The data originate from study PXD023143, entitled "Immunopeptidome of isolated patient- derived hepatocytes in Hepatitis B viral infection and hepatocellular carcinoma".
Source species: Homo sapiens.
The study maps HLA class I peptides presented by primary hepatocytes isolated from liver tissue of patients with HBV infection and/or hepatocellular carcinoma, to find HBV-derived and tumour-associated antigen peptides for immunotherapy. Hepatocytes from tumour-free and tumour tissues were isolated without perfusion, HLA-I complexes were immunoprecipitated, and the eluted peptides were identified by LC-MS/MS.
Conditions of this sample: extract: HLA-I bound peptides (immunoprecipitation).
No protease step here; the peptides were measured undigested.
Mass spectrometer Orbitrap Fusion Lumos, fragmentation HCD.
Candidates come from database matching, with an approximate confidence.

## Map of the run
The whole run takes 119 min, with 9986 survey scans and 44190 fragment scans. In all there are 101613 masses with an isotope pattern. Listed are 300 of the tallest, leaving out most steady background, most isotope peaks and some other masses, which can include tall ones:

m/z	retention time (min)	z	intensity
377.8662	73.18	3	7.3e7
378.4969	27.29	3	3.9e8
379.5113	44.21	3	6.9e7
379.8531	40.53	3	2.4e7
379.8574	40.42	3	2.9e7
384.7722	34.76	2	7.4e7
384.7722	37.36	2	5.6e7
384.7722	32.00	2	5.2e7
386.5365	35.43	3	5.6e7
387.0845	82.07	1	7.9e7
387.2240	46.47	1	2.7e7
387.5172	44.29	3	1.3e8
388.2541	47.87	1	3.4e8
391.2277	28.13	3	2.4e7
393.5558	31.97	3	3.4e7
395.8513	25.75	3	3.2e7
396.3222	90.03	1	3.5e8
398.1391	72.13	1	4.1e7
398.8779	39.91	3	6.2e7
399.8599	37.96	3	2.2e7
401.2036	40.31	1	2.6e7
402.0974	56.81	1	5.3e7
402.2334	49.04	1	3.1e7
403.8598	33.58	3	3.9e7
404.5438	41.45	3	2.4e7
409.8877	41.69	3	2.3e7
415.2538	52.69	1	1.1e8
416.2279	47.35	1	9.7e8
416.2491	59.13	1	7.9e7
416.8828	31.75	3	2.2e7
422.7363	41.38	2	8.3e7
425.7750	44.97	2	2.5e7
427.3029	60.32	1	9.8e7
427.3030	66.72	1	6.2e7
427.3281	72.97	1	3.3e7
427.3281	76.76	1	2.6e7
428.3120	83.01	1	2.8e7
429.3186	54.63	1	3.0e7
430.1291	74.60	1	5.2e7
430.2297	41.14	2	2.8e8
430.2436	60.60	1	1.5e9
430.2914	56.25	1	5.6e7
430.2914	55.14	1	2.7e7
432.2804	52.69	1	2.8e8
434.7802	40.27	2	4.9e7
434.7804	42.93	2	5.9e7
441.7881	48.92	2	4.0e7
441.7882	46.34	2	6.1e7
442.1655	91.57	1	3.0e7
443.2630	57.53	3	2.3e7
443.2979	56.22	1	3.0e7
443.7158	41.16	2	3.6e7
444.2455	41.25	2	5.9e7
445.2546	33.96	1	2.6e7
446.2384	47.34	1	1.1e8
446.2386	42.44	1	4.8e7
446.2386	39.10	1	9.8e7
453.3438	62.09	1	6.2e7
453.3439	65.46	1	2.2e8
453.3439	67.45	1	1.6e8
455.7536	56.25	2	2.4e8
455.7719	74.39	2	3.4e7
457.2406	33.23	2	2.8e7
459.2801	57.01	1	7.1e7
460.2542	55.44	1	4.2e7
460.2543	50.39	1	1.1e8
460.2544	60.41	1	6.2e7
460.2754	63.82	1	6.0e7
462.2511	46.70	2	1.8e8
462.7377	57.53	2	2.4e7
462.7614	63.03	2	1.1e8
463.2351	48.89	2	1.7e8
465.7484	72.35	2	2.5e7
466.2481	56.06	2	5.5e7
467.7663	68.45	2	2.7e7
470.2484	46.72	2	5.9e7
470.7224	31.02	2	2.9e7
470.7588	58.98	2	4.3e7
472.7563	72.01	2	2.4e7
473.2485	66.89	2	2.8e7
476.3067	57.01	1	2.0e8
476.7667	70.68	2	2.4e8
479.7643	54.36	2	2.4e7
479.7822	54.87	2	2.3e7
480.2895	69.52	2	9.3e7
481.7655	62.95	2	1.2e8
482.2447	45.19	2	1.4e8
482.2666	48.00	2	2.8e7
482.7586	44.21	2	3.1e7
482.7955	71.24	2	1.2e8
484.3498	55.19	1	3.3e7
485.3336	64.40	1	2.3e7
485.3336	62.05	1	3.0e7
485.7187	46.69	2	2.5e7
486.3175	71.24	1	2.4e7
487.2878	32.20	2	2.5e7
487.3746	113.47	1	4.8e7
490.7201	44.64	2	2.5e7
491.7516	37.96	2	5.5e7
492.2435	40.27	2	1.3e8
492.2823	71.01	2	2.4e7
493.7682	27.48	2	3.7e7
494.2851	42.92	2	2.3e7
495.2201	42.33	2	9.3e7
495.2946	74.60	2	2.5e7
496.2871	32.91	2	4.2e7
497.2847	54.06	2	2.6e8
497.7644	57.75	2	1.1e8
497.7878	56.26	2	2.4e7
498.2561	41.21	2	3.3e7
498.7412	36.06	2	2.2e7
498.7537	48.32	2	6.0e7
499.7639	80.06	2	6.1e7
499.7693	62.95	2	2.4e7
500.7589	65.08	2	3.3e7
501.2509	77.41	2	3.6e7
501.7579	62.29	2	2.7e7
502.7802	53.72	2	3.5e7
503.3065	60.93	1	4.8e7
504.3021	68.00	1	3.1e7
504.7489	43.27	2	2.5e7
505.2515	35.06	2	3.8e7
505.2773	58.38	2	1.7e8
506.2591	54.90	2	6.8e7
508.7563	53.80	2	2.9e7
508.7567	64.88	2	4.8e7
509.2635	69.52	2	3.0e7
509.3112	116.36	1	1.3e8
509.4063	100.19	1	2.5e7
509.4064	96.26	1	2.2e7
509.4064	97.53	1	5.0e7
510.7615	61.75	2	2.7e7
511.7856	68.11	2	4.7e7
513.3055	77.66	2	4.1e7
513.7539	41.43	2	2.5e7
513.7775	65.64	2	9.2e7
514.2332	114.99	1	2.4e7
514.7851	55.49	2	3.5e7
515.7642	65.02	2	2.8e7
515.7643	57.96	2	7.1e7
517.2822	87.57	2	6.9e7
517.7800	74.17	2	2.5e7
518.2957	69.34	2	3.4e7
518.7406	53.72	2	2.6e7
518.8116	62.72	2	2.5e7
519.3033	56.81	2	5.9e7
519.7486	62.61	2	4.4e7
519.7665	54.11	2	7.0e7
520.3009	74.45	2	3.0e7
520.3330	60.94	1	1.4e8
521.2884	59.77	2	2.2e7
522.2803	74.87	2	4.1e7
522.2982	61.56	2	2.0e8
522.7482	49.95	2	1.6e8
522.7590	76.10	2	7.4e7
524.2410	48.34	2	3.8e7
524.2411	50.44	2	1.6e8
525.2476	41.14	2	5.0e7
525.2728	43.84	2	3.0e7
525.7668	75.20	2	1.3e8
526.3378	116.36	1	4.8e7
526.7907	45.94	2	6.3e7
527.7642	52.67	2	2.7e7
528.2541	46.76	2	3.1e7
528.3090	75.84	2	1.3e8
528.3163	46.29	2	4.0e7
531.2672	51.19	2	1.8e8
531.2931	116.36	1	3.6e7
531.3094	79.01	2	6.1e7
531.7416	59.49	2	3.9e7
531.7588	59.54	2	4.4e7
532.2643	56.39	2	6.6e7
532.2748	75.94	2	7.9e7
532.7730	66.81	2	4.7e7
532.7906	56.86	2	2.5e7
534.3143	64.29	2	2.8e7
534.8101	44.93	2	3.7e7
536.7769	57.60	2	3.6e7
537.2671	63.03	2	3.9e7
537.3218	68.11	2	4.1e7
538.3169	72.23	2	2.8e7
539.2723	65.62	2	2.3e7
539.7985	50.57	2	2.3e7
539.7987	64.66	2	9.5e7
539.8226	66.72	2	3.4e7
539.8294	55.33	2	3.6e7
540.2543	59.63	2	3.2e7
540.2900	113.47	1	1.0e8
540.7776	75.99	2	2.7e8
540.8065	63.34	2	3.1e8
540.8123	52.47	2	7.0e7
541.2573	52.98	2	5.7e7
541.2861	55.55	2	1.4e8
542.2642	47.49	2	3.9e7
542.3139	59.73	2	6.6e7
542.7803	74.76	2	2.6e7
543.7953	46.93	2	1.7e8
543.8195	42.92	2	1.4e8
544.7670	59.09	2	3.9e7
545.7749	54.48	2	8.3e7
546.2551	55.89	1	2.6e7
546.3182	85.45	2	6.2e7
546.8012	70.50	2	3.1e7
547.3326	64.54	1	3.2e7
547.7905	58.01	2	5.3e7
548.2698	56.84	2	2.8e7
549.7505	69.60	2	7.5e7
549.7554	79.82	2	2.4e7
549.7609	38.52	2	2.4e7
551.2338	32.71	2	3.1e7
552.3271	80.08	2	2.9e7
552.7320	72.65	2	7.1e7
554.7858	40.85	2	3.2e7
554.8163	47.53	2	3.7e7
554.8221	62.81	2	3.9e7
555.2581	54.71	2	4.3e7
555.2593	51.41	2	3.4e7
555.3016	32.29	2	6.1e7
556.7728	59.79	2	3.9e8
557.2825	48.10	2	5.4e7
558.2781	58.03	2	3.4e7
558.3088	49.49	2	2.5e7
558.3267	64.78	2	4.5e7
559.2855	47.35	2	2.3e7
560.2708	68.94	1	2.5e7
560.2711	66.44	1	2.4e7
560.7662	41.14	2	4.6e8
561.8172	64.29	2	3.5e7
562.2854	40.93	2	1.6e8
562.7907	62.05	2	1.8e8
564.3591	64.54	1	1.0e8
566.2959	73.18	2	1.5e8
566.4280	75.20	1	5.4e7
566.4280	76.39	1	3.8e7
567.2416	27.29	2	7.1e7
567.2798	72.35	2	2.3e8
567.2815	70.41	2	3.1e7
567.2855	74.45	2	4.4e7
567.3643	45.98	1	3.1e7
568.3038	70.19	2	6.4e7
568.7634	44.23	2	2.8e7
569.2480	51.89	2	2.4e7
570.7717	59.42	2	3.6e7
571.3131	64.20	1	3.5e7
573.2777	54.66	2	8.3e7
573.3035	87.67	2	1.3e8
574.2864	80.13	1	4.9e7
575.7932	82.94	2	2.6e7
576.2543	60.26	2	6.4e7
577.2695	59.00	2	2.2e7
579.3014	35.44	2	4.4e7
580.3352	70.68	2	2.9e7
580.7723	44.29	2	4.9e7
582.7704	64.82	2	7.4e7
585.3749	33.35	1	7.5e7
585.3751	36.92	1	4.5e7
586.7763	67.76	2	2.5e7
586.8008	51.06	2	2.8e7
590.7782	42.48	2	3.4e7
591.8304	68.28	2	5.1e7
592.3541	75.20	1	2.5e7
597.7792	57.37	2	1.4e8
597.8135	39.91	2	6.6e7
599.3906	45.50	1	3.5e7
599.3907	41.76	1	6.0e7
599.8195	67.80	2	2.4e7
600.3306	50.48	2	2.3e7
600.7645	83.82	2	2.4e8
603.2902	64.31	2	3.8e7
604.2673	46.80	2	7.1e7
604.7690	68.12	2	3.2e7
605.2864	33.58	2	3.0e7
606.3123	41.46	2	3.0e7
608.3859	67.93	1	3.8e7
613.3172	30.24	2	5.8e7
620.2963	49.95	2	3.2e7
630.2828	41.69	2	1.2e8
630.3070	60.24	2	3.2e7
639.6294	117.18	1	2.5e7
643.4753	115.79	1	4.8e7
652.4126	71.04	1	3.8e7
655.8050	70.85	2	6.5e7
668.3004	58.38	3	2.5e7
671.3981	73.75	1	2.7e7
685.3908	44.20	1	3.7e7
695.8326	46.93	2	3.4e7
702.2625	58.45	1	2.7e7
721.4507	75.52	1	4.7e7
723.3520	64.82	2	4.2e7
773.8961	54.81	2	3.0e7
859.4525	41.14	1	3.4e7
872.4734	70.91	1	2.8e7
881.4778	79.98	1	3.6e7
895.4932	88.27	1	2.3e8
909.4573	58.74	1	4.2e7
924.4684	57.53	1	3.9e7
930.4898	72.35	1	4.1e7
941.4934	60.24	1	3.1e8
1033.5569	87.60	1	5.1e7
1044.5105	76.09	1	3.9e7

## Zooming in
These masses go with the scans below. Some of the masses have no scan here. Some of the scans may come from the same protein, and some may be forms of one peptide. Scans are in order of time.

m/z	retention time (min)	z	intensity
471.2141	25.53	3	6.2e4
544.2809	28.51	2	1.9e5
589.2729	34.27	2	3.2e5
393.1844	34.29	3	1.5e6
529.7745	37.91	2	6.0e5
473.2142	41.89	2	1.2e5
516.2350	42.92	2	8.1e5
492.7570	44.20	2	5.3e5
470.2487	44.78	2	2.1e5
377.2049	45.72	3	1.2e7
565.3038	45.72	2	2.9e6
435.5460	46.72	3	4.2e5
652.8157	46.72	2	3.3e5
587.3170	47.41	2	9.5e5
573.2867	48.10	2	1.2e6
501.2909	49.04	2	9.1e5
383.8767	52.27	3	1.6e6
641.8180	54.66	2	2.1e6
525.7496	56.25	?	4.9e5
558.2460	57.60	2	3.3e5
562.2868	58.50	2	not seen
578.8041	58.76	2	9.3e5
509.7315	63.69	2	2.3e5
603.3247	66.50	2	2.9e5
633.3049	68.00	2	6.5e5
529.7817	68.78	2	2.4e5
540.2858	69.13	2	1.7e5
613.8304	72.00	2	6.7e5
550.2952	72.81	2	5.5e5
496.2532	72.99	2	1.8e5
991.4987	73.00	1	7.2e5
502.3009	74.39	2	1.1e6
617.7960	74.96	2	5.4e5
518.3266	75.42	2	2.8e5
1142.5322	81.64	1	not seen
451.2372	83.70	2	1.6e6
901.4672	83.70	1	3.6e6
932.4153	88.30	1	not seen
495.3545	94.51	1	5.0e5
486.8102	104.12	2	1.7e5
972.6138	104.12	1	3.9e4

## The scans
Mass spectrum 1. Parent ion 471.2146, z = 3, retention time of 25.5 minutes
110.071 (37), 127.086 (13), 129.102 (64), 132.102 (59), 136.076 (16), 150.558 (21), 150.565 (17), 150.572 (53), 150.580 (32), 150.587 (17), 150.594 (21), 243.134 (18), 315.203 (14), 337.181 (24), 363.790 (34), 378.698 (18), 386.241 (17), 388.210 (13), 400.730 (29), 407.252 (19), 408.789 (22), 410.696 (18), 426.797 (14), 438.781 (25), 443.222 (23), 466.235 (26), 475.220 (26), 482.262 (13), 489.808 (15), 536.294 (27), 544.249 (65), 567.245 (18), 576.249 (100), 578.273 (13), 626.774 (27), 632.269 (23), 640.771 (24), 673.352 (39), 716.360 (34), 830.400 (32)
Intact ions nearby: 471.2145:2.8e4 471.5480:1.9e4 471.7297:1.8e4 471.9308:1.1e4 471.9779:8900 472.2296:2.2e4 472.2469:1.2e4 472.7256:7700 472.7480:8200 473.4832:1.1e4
Putative peptide: RHIEHM[+15.9949]ESDEL, probability 0.99
Interpreted peaks:
576.249,b(9)++
132.102,y(1)
673.352,b(5)
110.071,H immonium
536.294,b(4)
475.220,b(7)++
640.771,b(10)++
337.181,b(5)++
407.252,b(3)
567.245,b(9)-H2O++
243.134,y(2)-H2O
410.696,b(6)++

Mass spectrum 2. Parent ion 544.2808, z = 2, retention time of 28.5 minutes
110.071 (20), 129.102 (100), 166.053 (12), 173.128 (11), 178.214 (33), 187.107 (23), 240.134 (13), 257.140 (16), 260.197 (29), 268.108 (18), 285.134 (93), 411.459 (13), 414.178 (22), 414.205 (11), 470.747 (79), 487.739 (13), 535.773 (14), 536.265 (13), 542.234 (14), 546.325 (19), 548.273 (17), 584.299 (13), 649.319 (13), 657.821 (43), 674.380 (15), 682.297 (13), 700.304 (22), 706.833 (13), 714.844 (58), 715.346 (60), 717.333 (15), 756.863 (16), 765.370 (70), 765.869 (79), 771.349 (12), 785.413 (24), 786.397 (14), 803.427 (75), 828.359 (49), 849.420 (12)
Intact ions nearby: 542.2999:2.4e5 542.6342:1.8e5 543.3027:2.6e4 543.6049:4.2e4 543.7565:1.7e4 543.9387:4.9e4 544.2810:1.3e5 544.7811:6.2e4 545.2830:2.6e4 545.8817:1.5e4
Putative peptide: FHEQTGQKL, probability 0.99
Interpreted peaks:
285.134,b(2)
470.747,y(8)++
803.427,y(7)
828.359,b(7)
260.197,y(2)
785.413,y(7)-H2O
414.178,b(3)
700.304,b(6)
110.071,H immonium
546.325,y(5)
257.140,a(2)
674.380,y(6)
535.773,p-NH3++
786.397,y(7)-NH3
542.234,b(4)
682.297,b(6)-H2O

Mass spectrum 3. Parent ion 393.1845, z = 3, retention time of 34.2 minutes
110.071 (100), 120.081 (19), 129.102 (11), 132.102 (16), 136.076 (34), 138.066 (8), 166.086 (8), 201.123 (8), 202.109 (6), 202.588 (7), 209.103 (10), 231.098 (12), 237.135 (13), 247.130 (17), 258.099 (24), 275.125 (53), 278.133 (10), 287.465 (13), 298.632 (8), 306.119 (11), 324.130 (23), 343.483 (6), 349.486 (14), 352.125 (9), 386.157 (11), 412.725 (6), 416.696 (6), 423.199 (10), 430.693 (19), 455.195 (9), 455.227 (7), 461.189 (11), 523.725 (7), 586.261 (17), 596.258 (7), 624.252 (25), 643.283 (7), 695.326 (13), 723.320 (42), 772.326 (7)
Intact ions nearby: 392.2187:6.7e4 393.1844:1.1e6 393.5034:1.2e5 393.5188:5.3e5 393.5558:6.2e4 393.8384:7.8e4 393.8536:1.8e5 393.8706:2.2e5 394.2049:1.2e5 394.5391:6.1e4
Putative peptide: HHEGYVHADL, probability 0.99
Interpreted peaks:
110.071,H immonium
275.125,b(2)
723.320,b(6)
136.076,Y immonium
624.252,b(5)
324.130,int. HEG
430.693,b(7)++
247.130,y(2)
132.102,y(1)
695.326,a(6)
237.135,int. VH
231.098,b(4)++
306.119,int. HEG-H2O
386.157,b(3)-H2O
461.189,b(4)
209.103,int. HA
423.199,int. VHAD
138.066,b(2)++
202.588,b(3)++
455.227,y(4)
596.258,a(5)
523.725,b(9)++

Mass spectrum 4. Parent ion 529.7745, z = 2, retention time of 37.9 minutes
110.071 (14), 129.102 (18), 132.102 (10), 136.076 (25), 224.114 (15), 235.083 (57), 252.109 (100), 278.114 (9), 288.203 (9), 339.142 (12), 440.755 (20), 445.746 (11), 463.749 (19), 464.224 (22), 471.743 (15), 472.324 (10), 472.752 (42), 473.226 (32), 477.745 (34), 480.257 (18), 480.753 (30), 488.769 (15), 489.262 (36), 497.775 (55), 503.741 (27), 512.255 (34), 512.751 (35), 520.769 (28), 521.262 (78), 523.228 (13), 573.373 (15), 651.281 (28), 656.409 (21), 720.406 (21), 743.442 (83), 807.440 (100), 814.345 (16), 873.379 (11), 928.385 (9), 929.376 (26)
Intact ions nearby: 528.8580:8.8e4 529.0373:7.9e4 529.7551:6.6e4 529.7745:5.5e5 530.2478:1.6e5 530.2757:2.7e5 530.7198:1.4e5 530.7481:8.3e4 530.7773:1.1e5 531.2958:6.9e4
Putative peptide: NHSM[+15.9949]TAIRI, probability 0.99
Interpreted peaks:
252.109,b(2)
807.440,y(7)
743.442,y(7)-CH4SO
521.262,p-NH3++
235.083,b(2)-NH3
497.775,p-CH4SO++
472.752,y(8)++
520.769,p-H2O++
464.224,b(8)++
720.406,y(6)
656.409,y(6)-CH4SO
440.755,y(8)-CH4SO++
463.749,y(8)-H2O++
573.373,y(5)
224.114,a(2)
110.071,H immonium
523.228,b(5)-CH4SO
339.142,b(3)
472.324,y(4)
132.102,y(1)
288.203,y(2)

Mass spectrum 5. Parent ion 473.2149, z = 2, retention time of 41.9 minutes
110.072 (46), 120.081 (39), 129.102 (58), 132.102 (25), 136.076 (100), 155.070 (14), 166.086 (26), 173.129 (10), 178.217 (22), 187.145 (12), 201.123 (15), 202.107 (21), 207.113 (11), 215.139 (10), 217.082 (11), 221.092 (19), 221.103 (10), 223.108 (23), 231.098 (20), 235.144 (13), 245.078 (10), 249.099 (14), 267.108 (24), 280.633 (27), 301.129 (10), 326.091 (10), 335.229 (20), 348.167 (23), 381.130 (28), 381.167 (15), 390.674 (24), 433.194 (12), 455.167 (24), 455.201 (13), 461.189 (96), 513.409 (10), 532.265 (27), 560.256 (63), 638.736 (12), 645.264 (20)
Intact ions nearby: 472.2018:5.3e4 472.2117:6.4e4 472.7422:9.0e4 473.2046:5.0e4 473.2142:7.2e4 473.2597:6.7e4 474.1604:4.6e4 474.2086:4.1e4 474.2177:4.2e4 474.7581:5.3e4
Putative peptide: HEGHVYGF, probability 0.99
Interpreted peaks:
136.076,Y immonium
461.189,b(4)
560.256,b(5)
110.072,H immonium
120.081,F immonium
280.633,b(5)++
532.265,a(5)
166.086,y(1)
267.108,b(2)
390.674,b(7)++
223.108,y(2)
231.098,b(4)++
221.092,int. YG
249.099,b(2)-H2O
433.194,a(4)

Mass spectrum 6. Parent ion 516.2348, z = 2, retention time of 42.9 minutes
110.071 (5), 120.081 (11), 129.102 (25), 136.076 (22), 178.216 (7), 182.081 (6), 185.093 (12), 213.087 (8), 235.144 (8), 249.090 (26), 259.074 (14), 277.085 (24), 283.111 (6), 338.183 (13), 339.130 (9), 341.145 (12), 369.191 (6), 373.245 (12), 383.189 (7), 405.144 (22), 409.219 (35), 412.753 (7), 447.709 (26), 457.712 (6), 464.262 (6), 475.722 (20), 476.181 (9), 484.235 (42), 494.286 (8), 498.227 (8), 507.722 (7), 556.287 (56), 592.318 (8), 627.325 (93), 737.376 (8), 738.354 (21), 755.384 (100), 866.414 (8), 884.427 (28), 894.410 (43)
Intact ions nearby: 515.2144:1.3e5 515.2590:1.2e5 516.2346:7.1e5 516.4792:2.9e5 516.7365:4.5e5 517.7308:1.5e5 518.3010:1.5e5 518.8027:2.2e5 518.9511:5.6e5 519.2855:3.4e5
Putative peptide: M[+15.9949]EQAFARY, probability 0.99
Interpreted peaks:
755.384,y(6)
627.325,y(5)
556.287,y(4)
484.235,p-CH4SO++
409.219,y(3)
884.427,y(7)
249.090,a(2)
277.085,b(2)
136.076,Y immonium
405.144,b(3)
738.354,y(6)-NH3
259.074,b(2)-H2O
338.183,y(2)
341.145,b(3)-CH4SO
120.081,F immonium
476.181,b(4)
213.087,b(2)-CH4SO
866.414,y(7)-H2O
507.722,p-NH3++
182.081,y(1)

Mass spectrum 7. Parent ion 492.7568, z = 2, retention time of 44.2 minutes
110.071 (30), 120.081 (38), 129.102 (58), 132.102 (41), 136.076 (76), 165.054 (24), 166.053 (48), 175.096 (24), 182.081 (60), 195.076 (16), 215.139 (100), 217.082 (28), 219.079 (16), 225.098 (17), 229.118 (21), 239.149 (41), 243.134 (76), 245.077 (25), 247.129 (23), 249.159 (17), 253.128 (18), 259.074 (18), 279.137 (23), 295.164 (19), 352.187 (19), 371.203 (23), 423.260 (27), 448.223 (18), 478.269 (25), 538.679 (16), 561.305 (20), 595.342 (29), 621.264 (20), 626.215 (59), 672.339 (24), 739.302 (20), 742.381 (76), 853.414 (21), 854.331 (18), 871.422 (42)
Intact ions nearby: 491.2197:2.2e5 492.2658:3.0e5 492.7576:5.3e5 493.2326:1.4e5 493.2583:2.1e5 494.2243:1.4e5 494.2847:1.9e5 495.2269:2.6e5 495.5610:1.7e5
Putative peptide: IEM[+15.9949]ATKLY, probability 0.99
Interpreted peaks:
215.139,a(2)
136.076,Y immonium
243.134,b(2)
742.381,y(6)
182.081,y(1)
871.422,y(7)
595.342,y(5)
423.260,y(3)
672.339,b(6)-H2O
853.414,y(7)-H2O
295.164,y(2)
448.223,int. M[+15.9949]ATK
219.079,int. M[+15.9949]A

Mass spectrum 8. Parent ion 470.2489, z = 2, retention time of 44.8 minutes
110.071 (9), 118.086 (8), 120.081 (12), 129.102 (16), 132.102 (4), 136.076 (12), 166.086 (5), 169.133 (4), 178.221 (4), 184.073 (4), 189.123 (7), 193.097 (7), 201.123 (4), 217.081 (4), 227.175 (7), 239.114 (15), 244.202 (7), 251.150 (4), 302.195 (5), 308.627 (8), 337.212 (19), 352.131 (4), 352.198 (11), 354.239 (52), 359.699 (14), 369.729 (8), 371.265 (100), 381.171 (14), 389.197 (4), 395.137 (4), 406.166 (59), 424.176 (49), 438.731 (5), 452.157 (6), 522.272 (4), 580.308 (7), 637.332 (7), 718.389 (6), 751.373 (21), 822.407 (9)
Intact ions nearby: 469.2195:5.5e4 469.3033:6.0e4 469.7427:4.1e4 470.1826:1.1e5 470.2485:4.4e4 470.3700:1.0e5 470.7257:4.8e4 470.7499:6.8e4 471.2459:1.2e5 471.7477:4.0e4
Putative peptide: THILDGNAV, probability 0.99
Interpreted peaks:
751.373,b(7)
239.114,b(2)
352.198,b(3)
822.407,b(8)
110.071,H immonium
118.086,y(1)
580.308,b(5)
637.332,b(6)
189.123,y(2)

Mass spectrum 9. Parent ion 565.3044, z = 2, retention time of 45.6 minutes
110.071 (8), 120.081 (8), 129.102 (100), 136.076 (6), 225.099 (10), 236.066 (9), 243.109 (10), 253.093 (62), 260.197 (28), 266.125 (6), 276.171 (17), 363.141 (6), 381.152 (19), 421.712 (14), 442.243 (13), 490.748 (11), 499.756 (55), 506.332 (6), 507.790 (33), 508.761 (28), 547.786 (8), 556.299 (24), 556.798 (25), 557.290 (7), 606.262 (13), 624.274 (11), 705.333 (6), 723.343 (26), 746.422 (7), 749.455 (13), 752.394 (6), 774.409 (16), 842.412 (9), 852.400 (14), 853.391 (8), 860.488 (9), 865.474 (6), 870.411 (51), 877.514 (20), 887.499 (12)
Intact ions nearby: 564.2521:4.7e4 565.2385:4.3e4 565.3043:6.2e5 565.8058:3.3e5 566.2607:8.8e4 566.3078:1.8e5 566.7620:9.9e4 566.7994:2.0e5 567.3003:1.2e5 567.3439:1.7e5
Putative peptide: DHQKDVFKI, probability 0.99
Interpreted peaks:
253.093,b(2)
499.756,b(8)++
870.411,b(7)
507.790,y(8)++
260.197,y(2)
723.343,b(6)
556.798,p-H2O++ isotope
556.299,p-H2O++
877.514,y(7)
381.152,b(3)
276.171,int. FK
852.400,b(7)-H2O
606.262,b(5)-H2O
749.455,y(6)
624.274,b(5)
490.748,b(8)-H2O++
225.099,a(2)
860.488,y(7)-NH3
842.412,a(7)
120.081,F immonium
110.071,H immonium
853.391,b(7)-NH3
506.332,y(4)
705.333,b(6)-H2O
266.125,int. HQ
363.141,b(3)-H2O

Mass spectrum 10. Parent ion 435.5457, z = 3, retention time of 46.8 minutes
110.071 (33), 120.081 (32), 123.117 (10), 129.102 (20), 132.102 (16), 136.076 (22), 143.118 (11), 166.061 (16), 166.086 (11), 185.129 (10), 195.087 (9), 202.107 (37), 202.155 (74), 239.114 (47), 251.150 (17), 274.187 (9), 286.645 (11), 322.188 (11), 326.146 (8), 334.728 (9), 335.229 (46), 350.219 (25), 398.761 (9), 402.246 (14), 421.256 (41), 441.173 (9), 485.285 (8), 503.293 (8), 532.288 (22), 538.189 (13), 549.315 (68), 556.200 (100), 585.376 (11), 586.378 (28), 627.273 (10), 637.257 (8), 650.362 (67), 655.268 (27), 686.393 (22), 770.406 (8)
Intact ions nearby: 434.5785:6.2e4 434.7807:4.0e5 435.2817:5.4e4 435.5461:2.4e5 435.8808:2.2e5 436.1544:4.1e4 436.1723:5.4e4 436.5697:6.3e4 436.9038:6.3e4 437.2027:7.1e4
Putative peptide: THSDDVTQVRF, probability 0.99
Interpreted peaks:
556.200,b(5)
549.315,y(4)
650.362,y(5)
239.114,b(2)
421.256,y(3)
110.071,H immonium
120.081,F immonium
655.268,b(6)
532.288,y(4)-NH3
538.189,b(5)-H2O
322.188,y(2)
166.086,y(1)
627.273,a(6)
441.173,b(4)
637.257,b(6)-H2O
326.146,b(3)
485.285,int. TQVR

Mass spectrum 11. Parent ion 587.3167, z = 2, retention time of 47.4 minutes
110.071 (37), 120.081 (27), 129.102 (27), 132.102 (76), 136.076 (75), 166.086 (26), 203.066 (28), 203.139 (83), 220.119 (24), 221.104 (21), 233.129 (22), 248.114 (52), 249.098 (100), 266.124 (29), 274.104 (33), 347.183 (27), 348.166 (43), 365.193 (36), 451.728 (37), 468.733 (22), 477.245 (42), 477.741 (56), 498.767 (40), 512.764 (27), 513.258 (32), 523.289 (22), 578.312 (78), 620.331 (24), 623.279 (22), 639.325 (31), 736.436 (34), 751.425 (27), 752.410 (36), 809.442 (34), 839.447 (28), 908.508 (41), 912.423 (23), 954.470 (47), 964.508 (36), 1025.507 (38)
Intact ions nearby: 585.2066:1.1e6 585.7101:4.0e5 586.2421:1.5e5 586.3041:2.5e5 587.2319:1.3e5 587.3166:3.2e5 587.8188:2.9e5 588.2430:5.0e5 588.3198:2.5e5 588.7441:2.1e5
Putative peptide: QHVKYISDAL, probability 0.99
Interpreted peaks:
249.098,b(2)-NH3
203.139,y(2)
578.312,p-H2O++
132.102,y(1)
136.076,Y immonium
477.741,b(8)-NH3++
248.114,b(2)-H2O
954.470,b(8)-NH3
348.166,b(3)-NH3
477.245,b(8)-H2O++
908.508,y(8)
1025.507,b(9)-NH3
110.071,H immonium
365.193,b(3)
752.410,b(6)-NH3
809.442,y(7)
274.104,int. SDA
513.258,b(9)-NH3++
639.325,b(5)-NH3
266.124,b(2)
839.447,b(7)-NH3
203.066,int. SD
347.183,b(3)-H2O
751.425,b(6)-H2O
512.764,b(9)-H2O++
523.289,y(9)++

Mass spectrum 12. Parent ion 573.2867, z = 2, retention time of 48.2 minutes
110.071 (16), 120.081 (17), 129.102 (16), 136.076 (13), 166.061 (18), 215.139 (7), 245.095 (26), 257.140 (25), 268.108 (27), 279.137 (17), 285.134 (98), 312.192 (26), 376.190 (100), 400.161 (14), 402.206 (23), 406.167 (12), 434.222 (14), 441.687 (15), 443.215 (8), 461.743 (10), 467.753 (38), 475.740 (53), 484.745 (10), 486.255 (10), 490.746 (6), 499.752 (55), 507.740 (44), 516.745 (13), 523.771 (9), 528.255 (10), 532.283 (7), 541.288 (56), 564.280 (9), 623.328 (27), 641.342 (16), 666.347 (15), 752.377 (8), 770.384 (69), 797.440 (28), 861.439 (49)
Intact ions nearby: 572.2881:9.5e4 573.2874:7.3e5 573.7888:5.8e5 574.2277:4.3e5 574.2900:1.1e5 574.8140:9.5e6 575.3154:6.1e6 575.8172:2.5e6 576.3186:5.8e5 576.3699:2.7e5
Putative peptide: FHDKIEPM[+15.9949]L, probability 0.99
Interpreted peaks:
376.190,y(3)
285.134,b(2)
770.384,b(6)
541.288,p-CH4SO++
499.752,y(8)++
861.439,y(7)
507.740,b(8)++
467.753,y(8)-CH4SO++
797.440,y(7)-CH4SO
623.328,b(5)-H2O
312.192,y(3)-CH4SO
245.095,int. PM[+15.9949]
257.140,a(2)
120.081,F immonium
279.137,y(2)
110.071,H immonium
641.342,b(5)
400.161,b(3)
434.222,b(7)++
528.255,b(4)
486.255,int. DKIE
564.280,p-H2O++
752.377,b(6)-H2O
215.139,y(2)-CH4SO
490.746,y(8)-H2O++

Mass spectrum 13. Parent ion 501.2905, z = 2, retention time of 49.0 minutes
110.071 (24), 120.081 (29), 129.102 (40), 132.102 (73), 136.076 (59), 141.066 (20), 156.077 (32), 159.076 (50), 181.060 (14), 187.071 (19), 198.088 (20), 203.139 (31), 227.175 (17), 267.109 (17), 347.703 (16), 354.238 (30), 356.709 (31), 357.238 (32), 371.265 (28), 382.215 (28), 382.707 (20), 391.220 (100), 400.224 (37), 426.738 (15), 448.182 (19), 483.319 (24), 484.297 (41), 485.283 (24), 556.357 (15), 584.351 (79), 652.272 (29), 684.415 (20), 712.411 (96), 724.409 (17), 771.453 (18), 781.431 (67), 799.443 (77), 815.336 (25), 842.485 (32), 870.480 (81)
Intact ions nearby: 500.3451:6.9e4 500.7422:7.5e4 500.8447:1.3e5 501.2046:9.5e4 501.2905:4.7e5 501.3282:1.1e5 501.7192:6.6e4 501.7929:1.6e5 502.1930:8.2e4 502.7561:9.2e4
Putative peptide: QRLSVQSAI, probability 0.99
Interpreted peaks:
391.220,b(7)-H2O++
712.411,b(6)
870.480,b(8)
584.351,b(5)
799.443,b(7)
132.102,y(1)
781.431,b(7)-H2O
159.076,int. SA
400.224,b(7)++
842.485,a(8)
203.139,y(2)
356.709,b(6)++
485.283,b(4)
684.415,a(6)
141.066,int. SA-H2O
347.703,b(6)-H2O++
426.738,b(8)-H2O++
556.357,a(5)

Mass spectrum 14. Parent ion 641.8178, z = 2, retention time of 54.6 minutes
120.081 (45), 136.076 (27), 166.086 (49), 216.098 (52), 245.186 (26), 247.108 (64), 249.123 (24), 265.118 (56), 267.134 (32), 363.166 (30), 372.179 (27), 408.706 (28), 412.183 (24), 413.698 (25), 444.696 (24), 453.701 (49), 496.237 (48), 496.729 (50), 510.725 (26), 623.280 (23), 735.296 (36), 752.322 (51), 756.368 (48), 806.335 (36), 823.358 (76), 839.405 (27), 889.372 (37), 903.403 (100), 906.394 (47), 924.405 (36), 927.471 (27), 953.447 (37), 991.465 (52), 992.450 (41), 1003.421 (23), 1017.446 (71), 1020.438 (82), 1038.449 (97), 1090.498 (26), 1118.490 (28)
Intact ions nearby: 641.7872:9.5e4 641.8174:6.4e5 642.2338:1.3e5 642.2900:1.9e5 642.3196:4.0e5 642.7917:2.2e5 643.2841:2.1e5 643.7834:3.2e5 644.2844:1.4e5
Putative peptide: QHEVEEATNIL, probability 0.99
Interpreted peaks:
1038.449,b(9)
1020.438,b(9)-H2O
823.358,b(7)
752.322,b(6)
453.701,b(8)-H2O++
906.394,b(8)-H2O
735.296,b(6)-NH3
924.405,b(8)
806.335,b(7)-NH3
245.186,y(2)
510.725,b(9)-H2O++
412.183,b(7)++
623.280,b(5)

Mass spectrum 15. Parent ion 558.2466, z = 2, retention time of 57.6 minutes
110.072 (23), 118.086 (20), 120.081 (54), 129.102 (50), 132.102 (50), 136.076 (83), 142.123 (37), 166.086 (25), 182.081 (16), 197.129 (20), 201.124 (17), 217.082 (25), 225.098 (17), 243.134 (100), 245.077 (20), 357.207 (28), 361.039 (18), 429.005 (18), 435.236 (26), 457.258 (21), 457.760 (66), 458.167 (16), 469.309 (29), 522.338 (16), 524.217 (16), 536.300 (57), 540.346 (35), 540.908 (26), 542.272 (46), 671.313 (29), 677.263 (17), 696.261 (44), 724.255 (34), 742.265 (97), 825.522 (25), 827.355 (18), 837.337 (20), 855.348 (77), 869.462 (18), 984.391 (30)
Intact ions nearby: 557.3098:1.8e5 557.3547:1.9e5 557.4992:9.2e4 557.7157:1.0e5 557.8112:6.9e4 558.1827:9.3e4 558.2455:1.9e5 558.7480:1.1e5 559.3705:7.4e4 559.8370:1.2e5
Putative peptide: none found

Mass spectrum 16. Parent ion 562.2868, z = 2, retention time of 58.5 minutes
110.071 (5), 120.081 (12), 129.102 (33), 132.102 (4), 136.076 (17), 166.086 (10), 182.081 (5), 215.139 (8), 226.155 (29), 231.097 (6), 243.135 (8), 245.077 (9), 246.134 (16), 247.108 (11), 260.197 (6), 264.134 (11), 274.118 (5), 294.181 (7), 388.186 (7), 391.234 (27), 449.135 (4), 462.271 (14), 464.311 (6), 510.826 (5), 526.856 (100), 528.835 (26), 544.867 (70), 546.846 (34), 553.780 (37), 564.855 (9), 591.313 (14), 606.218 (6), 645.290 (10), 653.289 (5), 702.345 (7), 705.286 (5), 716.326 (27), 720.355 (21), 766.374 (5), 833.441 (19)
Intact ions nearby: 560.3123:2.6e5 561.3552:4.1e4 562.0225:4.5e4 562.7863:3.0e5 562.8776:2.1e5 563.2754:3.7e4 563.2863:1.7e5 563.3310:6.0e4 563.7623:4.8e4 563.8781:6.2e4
Putative peptide: unassigned

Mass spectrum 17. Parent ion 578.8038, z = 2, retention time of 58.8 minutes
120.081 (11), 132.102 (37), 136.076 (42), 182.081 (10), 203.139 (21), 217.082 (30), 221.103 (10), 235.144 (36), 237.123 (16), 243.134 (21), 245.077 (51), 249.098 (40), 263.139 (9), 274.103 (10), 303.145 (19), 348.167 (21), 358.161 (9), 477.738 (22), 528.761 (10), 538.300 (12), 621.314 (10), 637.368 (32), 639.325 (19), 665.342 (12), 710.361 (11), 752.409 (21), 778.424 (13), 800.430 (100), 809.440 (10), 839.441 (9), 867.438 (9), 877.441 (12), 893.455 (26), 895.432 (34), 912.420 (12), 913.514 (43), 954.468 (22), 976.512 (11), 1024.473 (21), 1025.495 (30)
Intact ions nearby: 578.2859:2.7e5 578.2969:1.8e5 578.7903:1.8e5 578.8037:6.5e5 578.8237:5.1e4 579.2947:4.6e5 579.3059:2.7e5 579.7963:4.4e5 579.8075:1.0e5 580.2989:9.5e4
Compared with scan 11, the neutral mass is about 17.03 Da lighter. The peaks in common include scan 11's y(1), y(2) and y(7). Shifted by that mass: scan 11's b(2) to 249.098, b(3) to 348.167.
Putative peptide: [-17.0265]-QHVKYISDAL, probability 0.99
Interpreted peaks:
136.076,Y immonium
249.098,b(2)
132.102,y(1)
477.738,b(8)++
954.468,b(8)
752.409,b(6)
348.167,b(3)
203.139,y(2)
639.325,b(5)
621.314,b(5)-H2O
274.103,int. SDA
809.440,y(7)
221.103,a(2)
839.441,b(7)
Probably co-isolated: DEIYVRTVY, 2+, precursor 579.30. Ions: y(1) 182.081, b(2) 245.077, b(3) 358.161, y(4) 538.300, y(5) 637.368, y(6) 800.430, b(7) 877.441, y(7) 913.514, b(8) 976.512

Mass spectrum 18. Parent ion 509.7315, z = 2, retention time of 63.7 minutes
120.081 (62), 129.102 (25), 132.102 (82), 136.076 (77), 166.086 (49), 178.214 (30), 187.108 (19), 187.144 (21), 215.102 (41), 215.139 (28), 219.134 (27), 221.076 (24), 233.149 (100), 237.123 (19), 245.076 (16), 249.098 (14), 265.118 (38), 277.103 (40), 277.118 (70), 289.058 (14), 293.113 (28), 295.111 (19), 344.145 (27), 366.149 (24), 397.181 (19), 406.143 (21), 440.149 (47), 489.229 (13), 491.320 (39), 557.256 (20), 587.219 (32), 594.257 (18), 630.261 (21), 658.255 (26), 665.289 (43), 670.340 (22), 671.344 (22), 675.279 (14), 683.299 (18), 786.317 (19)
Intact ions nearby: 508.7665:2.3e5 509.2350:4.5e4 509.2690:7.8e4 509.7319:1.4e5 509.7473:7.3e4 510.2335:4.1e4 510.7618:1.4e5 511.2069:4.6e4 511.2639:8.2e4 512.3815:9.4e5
Putative peptide: YEM[+15.9949]FAQTL, probability 0.99
Interpreted peaks:
233.149,y(2)
132.102,y(1)
136.076,Y immonium
120.081,F immonium
440.149,b(3)
265.118,a(2)
587.219,b(4)
215.139,y(2)-H2O
293.113,b(2)
658.255,b(5)
366.149,int. M[+15.9949]FA
630.261,a(5)
295.111,int. M[+15.9949]F
786.317,b(6)
594.257,b(5)-CH4SO

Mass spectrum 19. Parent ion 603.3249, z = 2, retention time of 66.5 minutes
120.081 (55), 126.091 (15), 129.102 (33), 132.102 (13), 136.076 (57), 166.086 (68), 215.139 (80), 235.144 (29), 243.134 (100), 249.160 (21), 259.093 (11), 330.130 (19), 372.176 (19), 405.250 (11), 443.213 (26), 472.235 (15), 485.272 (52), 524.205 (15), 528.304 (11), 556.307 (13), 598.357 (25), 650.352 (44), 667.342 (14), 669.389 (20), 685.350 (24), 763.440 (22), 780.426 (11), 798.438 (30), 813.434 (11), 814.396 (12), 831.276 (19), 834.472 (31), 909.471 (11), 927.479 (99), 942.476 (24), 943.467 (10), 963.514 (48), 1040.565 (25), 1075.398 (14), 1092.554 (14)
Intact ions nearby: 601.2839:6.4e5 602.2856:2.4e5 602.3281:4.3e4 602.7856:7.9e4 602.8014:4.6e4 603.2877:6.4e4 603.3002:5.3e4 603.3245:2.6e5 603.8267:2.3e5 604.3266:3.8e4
Putative peptide: IEEALGDKAIF, probability 0.99
Interpreted peaks:
243.134,b(2)
927.479,b(9)
215.139,a(2)
166.086,y(1)
120.081,F immonium
963.514,y(9)
650.352,y(6)
834.472,y(8)
443.213,b(4)
1040.565,b(10)
763.440,y(7)
330.130,int. EEA
372.176,b(3)
1092.554,y(10)
909.471,b(9)-H2O
259.093,int. EE

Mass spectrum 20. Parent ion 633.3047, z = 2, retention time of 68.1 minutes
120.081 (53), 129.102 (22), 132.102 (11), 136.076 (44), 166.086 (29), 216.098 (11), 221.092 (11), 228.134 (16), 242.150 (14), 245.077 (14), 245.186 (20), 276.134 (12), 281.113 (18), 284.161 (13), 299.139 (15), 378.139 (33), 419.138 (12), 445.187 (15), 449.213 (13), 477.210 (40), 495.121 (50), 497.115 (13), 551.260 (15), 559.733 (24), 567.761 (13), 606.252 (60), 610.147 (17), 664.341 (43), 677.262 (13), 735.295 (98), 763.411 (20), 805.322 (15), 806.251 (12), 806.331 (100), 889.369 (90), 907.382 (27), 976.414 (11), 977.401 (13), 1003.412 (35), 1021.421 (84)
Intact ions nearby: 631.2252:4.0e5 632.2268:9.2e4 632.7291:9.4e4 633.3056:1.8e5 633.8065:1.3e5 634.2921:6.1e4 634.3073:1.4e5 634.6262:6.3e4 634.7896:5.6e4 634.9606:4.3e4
Relative to scan 14, this peptide measures about 17.03 Da lighter. The peaks in common include scan 14's y(2). Moved by the same mass: that scan's b(5) to 606.252, b(6) to 735.295, b(7) to 806.331, b(8) to 907.382, b(9) to 1021.421.
Putative peptide: [-17.0265]-QHEVEEATNIL, probability 0.99
Interpreted peaks:
806.331,b(7)
735.295,b(6)
889.369,b(8)-H2O
1021.421,b(9)
606.252,b(5)
477.210,b(4)
1003.412,b(9)-H2O
378.139,b(3)
907.382,b(8)
245.186,y(2)
228.134,int. NI
445.187,b(8)-H2O++
449.213,a(4)
567.761,b(10)++
132.102,y(1)
216.098,int. TN

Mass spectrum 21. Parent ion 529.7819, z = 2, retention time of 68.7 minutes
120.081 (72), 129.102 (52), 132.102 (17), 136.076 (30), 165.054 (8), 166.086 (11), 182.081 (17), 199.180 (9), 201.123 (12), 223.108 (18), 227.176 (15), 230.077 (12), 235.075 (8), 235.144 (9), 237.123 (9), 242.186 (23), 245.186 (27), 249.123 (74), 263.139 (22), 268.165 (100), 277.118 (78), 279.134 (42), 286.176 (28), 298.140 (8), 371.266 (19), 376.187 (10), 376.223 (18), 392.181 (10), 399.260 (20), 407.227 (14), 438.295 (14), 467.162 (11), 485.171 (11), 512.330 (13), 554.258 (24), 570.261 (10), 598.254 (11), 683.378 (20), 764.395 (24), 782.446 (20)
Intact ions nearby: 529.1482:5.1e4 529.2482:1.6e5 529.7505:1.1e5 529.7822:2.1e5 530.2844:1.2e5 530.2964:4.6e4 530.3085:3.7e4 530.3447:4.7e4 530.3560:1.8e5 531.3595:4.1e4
Putative peptide: FEVYLKPY, probability 0.99
Interpreted peaks:
277.118,b(2)
249.123,a(2)
120.081,F immonium
279.134,y(2)
136.076,Y immonium
782.446,y(6)
683.378,y(5)
376.223,int. VYL
182.081,y(1)
407.227,y(3)
392.181,int. EVY
376.187,b(3)

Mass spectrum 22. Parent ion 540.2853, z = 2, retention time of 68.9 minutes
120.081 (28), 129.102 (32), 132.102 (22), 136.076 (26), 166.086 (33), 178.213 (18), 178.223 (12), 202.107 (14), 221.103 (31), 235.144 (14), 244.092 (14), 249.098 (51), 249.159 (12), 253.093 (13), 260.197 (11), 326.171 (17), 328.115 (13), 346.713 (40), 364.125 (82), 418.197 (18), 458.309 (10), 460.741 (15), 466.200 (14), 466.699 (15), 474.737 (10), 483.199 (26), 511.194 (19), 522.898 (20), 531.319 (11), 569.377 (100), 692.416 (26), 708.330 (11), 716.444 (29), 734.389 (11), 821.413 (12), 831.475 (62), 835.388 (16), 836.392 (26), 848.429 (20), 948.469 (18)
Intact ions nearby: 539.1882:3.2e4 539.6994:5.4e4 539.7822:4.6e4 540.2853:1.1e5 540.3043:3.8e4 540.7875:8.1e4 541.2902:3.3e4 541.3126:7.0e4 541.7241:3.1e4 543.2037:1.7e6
Putative peptide: [-17.0265]-QHDFPRALI, probability 0.99
Interpreted peaks:
569.377,y(5)
364.125,b(3)
831.475,y(7)
249.098,b(2)
221.103,a(2)
716.444,y(6)
120.081,F immonium
483.199,a(4)
132.102,y(1)
511.194,b(4)
418.197,b(7)++
948.469,b(8)
835.388,b(7)
253.093,int. HD
474.737,b(8)++

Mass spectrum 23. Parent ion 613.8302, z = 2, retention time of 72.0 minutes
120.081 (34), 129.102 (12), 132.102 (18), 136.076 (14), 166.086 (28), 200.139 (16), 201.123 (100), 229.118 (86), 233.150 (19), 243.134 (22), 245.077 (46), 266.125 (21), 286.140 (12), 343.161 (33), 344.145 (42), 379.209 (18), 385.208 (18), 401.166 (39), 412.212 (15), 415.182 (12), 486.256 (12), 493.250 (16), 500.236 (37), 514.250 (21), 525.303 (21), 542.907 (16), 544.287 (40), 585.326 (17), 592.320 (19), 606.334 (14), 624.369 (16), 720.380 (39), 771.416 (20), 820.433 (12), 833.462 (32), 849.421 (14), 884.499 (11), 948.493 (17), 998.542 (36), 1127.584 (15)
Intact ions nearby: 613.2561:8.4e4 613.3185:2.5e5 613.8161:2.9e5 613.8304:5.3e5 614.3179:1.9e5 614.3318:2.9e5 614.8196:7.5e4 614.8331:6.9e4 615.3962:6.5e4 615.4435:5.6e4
Putative peptide: VENLNIHQIF, probability 0.99
Interpreted peaks:
201.123,a(2)
229.118,b(2)
544.287,y(4)
998.542,y(8)
120.081,F immonium
343.161,b(3)
166.086,y(1)
266.125,int. HQ
771.416,y(6)
379.209,int. IHQ
948.493,b(8)
493.250,int. NIHQ
1127.584,y(9)
820.433,b(7)
884.499,y(7)

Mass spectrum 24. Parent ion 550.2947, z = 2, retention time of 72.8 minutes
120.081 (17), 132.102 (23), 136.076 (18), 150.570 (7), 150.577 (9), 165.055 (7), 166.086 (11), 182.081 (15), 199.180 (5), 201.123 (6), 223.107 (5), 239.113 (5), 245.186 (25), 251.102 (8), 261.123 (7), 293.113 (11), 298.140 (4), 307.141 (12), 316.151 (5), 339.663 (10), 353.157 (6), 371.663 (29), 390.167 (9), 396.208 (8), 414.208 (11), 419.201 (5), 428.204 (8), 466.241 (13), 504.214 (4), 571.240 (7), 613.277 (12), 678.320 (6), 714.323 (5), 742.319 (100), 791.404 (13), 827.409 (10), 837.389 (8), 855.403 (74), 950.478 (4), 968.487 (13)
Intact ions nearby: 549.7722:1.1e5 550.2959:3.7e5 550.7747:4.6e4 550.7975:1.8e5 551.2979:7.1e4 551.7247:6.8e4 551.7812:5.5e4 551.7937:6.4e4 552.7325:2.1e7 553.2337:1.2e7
Putative peptide: THNLM[+15.9949]ELLI, probability 0.99
Interpreted peaks:
742.319,b(6)
855.403,b(7)
371.663,b(6)++
245.186,y(2)
132.102,y(1)
791.404,b(7)-CH4SO
466.241,b(4)
968.487,b(8)
613.277,b(5)
307.141,b(5)++
827.409,a(7)
390.167,int. LM[+15.9949]E
428.204,b(7)++
837.389,b(7)-H2O
678.320,b(6)-CH4SO
353.157,b(3)
714.323,a(6)
239.113,b(2)
419.201,b(7)-H2O++
504.214,int. NLM[+15.9949]E
950.478,b(8)-H2O
298.140,b(5)-H2O++

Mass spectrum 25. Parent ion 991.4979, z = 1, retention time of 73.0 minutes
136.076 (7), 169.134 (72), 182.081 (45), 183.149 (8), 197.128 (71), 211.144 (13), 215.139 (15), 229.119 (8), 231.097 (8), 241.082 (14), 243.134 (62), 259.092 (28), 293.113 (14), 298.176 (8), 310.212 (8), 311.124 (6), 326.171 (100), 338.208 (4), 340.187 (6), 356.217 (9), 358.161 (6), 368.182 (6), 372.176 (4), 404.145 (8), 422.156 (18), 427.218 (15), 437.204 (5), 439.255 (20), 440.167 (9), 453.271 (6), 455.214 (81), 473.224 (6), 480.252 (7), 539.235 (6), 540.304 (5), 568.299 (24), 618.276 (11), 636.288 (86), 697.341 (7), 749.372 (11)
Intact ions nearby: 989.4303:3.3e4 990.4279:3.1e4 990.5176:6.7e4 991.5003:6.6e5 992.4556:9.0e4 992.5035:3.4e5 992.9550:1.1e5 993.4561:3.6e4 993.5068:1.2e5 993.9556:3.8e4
Putative peptide: LEIPVEEY, probability 0.99
Interpreted peaks:
326.171,int. PVE
636.288,y(5)
455.214,int. PVEE
243.134,b(2)
182.081,y(1)
439.255,int. EIPV
422.156,y(3)-H2O
215.139,a(2)
293.113,y(2)-H2O
749.372,y(6)
618.276,y(5)-H2O
356.217,b(3)
440.167,y(3)
310.212,int. IPV
136.076,Y immonium
453.271,b(4)
340.187,int. EIP
358.161,int. VEE
539.235,y(4)
311.124,y(2)

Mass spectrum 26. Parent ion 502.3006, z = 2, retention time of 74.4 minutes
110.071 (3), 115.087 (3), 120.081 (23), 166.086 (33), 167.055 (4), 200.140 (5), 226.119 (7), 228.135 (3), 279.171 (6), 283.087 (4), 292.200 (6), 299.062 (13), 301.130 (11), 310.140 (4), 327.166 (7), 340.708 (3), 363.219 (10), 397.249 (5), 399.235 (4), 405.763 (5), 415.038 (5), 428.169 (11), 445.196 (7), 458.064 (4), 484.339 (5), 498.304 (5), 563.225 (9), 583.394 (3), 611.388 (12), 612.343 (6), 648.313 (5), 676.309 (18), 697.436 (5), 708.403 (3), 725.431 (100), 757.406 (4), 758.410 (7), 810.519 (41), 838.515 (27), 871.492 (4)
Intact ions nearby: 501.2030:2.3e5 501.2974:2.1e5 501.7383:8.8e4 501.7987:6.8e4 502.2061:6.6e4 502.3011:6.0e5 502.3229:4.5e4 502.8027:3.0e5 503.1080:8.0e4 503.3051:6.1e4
Putative peptide: IERVINIF, probability 0.99
Interpreted peaks:
725.431,b(6)
810.519,a(7)
166.086,y(1)
838.515,b(7)
120.081,F immonium
611.388,b(5)
363.219,b(6)++
279.171,y(2)
200.140,int. IN-CO
697.436,a(6)
498.304,b(4)
399.235,b(3)
708.403,b(6)-NH3
583.394,a(5)
228.135,int. IN

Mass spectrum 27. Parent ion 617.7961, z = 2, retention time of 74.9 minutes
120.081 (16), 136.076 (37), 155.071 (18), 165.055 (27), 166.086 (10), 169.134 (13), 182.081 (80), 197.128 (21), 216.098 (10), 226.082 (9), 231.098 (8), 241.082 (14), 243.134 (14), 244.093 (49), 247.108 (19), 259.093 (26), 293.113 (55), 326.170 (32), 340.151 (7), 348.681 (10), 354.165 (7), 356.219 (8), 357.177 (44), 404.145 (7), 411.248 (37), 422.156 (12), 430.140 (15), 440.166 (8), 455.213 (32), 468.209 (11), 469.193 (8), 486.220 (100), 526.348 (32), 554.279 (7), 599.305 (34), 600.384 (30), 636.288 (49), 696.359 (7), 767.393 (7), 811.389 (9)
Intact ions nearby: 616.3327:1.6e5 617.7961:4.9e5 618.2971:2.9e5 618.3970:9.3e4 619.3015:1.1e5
Against scan 25, this peptide measures about 243.09 Da heavier. The peaks in common include scan 25's y(1), y(3) and y(5). Shifted by that mass: that scan's b(2) to 486.220 (b(4) here), b(3) to 599.305 (b(5) here), b(4) to 696.359 (b(6) here).
Putative peptide: NELEIPVEEY, probability 0.99
Interpreted peaks:
486.220,b(4)
182.081,y(1)
293.113,y(2)-H2O
244.093,b(2)
636.288,y(5)
357.177,b(3)
136.076,Y immonium
599.305,b(5)
455.213,int. PVEE
326.170,int. PVE
259.093,int. EE
197.128,int. PV
241.082,int. EE-H2O
243.134,int. EL
169.134,int. PV-CO
422.156,y(3)-H2O
468.209,b(4)-H2O
216.098,a(2)
226.082,b(2)-H2O
356.219,int. LEI
231.098,int. EE-CO
440.166,y(3)
469.193,b(4)-NH3
340.151,b(3)-NH3
696.359,b(6)

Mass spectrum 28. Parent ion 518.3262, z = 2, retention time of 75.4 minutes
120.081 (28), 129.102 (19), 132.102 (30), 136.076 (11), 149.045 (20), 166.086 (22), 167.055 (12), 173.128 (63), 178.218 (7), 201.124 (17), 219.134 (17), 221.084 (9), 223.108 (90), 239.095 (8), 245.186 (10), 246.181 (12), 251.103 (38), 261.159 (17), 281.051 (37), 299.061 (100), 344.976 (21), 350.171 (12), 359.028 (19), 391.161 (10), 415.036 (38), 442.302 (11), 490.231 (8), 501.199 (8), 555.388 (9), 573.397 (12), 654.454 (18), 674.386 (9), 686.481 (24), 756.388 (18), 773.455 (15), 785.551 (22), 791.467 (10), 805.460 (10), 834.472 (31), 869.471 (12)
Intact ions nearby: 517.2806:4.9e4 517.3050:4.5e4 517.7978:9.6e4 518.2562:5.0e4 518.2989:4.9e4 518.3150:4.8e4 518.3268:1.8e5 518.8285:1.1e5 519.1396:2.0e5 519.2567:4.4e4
Putative peptide: SYVLKTVLL, probability 0.99
Interpreted peaks:
223.108,a(2)
251.103,b(2)
132.102,y(1)
686.481,y(6)
785.551,y(7)
773.455,b(7)-H2O
350.171,b(3)
573.397,y(5)
136.076,Y immonium
442.302,int. VLKT
791.467,b(7)
245.186,y(2)
555.388,y(5)-H2O
674.386,b(6)-H2O

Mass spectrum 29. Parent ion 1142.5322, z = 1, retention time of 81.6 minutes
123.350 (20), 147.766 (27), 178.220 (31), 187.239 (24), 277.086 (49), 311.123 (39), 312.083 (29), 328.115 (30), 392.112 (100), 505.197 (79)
Putative peptide: M[+15.9949]EDLLTLEY, probability 0.98
Interpreted peaks:
392.112,b(3)
505.197,b(4)
277.086,b(2)
311.123,y(2)
328.115,b(3)-CH4SO

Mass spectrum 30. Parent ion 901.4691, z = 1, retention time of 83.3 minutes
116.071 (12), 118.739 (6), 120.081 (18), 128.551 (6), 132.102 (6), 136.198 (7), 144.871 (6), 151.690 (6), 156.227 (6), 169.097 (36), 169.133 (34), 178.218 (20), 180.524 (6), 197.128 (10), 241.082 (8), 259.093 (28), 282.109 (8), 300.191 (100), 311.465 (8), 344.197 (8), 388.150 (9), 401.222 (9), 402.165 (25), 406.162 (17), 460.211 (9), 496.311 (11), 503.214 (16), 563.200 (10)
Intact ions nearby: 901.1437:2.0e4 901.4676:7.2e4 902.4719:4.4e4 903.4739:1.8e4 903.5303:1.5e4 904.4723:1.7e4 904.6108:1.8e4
Putative peptide: EEFPVPAL, probability 0.99
Interpreted peaks:
300.191,y(3)
169.097,int. PA
169.133,int. PV-CO
259.093,b(2)
120.081,F immonium
406.162,b(3)
503.214,b(4)
496.311,y(5)
197.128,int. PV
344.197,int. FPV
132.102,y(1)

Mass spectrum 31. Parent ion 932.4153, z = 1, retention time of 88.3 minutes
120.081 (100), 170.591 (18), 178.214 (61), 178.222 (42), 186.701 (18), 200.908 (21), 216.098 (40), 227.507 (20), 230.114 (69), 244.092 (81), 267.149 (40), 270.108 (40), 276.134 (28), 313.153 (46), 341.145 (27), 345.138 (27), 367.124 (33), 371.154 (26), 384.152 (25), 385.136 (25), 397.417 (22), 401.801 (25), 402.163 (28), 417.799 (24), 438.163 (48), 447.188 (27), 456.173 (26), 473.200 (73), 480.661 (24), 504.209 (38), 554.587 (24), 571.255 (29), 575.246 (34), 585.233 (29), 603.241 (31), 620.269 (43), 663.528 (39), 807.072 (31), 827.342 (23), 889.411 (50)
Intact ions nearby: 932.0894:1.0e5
Putative peptide: NETGAFFF, probability 0.99
Interpreted peaks:
120.081,F immonium
244.092,b(2)
473.200,b(5)
230.114,int. TGA
313.153,y(2)
620.269,b(6)
216.098,a(2)
603.241,b(6)-NH3
276.134,int. GAF
402.163,b(4)
345.138,b(3)
456.173,b(5)-NH3
384.152,b(4)-H2O
385.136,b(4)-NH3

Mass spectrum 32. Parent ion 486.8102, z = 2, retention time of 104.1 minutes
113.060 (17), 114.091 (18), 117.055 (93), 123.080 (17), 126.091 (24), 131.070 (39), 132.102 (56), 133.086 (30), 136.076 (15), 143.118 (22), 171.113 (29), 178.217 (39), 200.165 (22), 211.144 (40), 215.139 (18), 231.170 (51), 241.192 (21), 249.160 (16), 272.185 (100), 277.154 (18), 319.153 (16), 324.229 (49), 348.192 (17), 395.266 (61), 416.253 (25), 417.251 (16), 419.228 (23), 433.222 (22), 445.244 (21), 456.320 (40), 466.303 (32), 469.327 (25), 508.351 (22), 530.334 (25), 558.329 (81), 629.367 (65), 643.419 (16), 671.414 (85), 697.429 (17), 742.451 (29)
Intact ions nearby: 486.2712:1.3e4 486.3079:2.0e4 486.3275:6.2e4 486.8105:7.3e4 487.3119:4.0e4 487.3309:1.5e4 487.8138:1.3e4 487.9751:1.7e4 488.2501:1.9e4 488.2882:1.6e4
Putative peptide: IYAPLIAVL, probability 0.98
Interpreted peaks:
671.414,b(6)
558.329,b(5)
395.266,int. APLI
132.102,y(1)
231.170,y(2)
324.229,int. PLI
742.451,b(7)
530.334,a(5)
445.244,b(4)
277.154,b(2)
114.091,y(1)-H2O
348.192,b(3)
249.160,a(2)
417.251,a(4)
643.419,a(6)
136.076,Y immonium

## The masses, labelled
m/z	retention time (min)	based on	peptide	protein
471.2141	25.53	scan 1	RHIEHM[+15.9949]ESDEL	RNF40
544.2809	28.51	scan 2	FHEQTGQKL	MACF1
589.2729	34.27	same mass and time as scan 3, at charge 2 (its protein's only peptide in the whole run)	HHEGYVHADL	UHMK1 (rests on one peptide)
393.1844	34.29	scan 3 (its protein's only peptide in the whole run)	HHEGYVHADL	UHMK1 (rests on one peptide)
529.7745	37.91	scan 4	NHSM[+15.9949]TAIRI	MYCBP2
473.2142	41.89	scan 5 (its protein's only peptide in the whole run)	HEGHVYGF	RCC1 (rests on one peptide)
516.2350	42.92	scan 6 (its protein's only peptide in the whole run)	M[+15.9949]EQAFARY	IRF9 (rests on one peptide)
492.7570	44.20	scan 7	IEM[+15.9949]ATKLY	MYO1B
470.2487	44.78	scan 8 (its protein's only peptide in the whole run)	THILDGNAV	GNPDA1 (rests on one peptide)
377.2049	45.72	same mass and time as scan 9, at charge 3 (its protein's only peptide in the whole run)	DHQKDVFKI	DEPDC7 (rests on one peptide)
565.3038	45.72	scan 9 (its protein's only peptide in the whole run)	DHQKDVFKI	DEPDC7 (rests on one peptide)
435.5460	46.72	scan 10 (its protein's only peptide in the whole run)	THSDDVTQVRF	WDR89 (rests on one peptide)
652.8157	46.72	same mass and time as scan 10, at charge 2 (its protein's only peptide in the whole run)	THSDDVTQVRF	WDR89 (rests on one peptide)
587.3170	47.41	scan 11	QHVKYISDAL	MACF1
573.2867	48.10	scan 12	FHDKIEPM[+15.9949]L	MACF1
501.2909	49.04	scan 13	QRLSVQSAI	MACF1
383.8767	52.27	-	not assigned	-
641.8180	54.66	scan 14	QHEVEEATNIL	ACAP2
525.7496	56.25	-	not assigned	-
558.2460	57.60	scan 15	not assigned	-
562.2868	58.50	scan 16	not assigned	-
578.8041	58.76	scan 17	[-17.0265]-QHVKYISDAL	MACF1
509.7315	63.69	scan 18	YEM[+15.9949]FAQTL	VCP
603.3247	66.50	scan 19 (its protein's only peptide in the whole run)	IEEALGDKAIF	ENO3 (rests on one peptide)
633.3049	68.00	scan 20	[-17.0265]-QHEVEEATNIL	ACAP2
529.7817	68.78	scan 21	FEVYLKPY	VCP
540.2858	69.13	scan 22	[-17.0265]-QHDFPRALI	N4BP2L1
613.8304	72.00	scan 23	VENLNIHQIF	MACF1
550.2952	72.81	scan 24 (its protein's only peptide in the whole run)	THNLM[+15.9949]ELLI	SHPRH (rests on one peptide)
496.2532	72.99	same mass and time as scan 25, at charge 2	LEIPVEEY	MYO1B
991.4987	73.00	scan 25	LEIPVEEY	MYO1B
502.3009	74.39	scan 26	IERVINIF	DLG1
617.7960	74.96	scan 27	NELEIPVEEY	MYO1B
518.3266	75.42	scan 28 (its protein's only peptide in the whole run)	SYVLKTVLL	ITPRIPL2 (rests on one peptide)
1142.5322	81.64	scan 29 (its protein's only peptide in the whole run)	M[+15.9949]EDLLTLEY	VPS13A (rests on one peptide)
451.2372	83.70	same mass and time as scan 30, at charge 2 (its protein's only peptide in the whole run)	EEFPVPAL	MGMT (rests on one peptide)
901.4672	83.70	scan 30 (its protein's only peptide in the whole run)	EEFPVPAL	MGMT (rests on one peptide)
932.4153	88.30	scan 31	NETGAFFF	VCP
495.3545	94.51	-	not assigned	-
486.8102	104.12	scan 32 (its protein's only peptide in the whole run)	IYAPLIAVL	ATRNL1 (rests on one peptide)
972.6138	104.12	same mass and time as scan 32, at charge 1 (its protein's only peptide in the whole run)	IYAPLIAVL	ATRNL1 (rests on one peptide)

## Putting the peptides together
- Scans 2, 11, 12, 13, 17 and 23: 5 peptides of Microtubule-actin cross-linking factor 1, isoforms 1/2/3/4/5 (MACF1, Q9UPN3). These scans cover residues 1401-1410, 2303-2311, 2543-2552, 4709-4717 and 5896-5904 of its 7388 residues.
- Scans 7, 25 and 27: 3 peptides of Unconventional myosin-Ib (MYO1B, O43795). These scans cover residues 669-678 and 1071-1078 of its 1136 residues.
- Scans 18, 21 and 31: 3 peptides of Transitional endoplasmic reticulum ATPase (VCP, P55072). These scans cover residues 131-138, 260-267 and 755-762 of its 806 residues.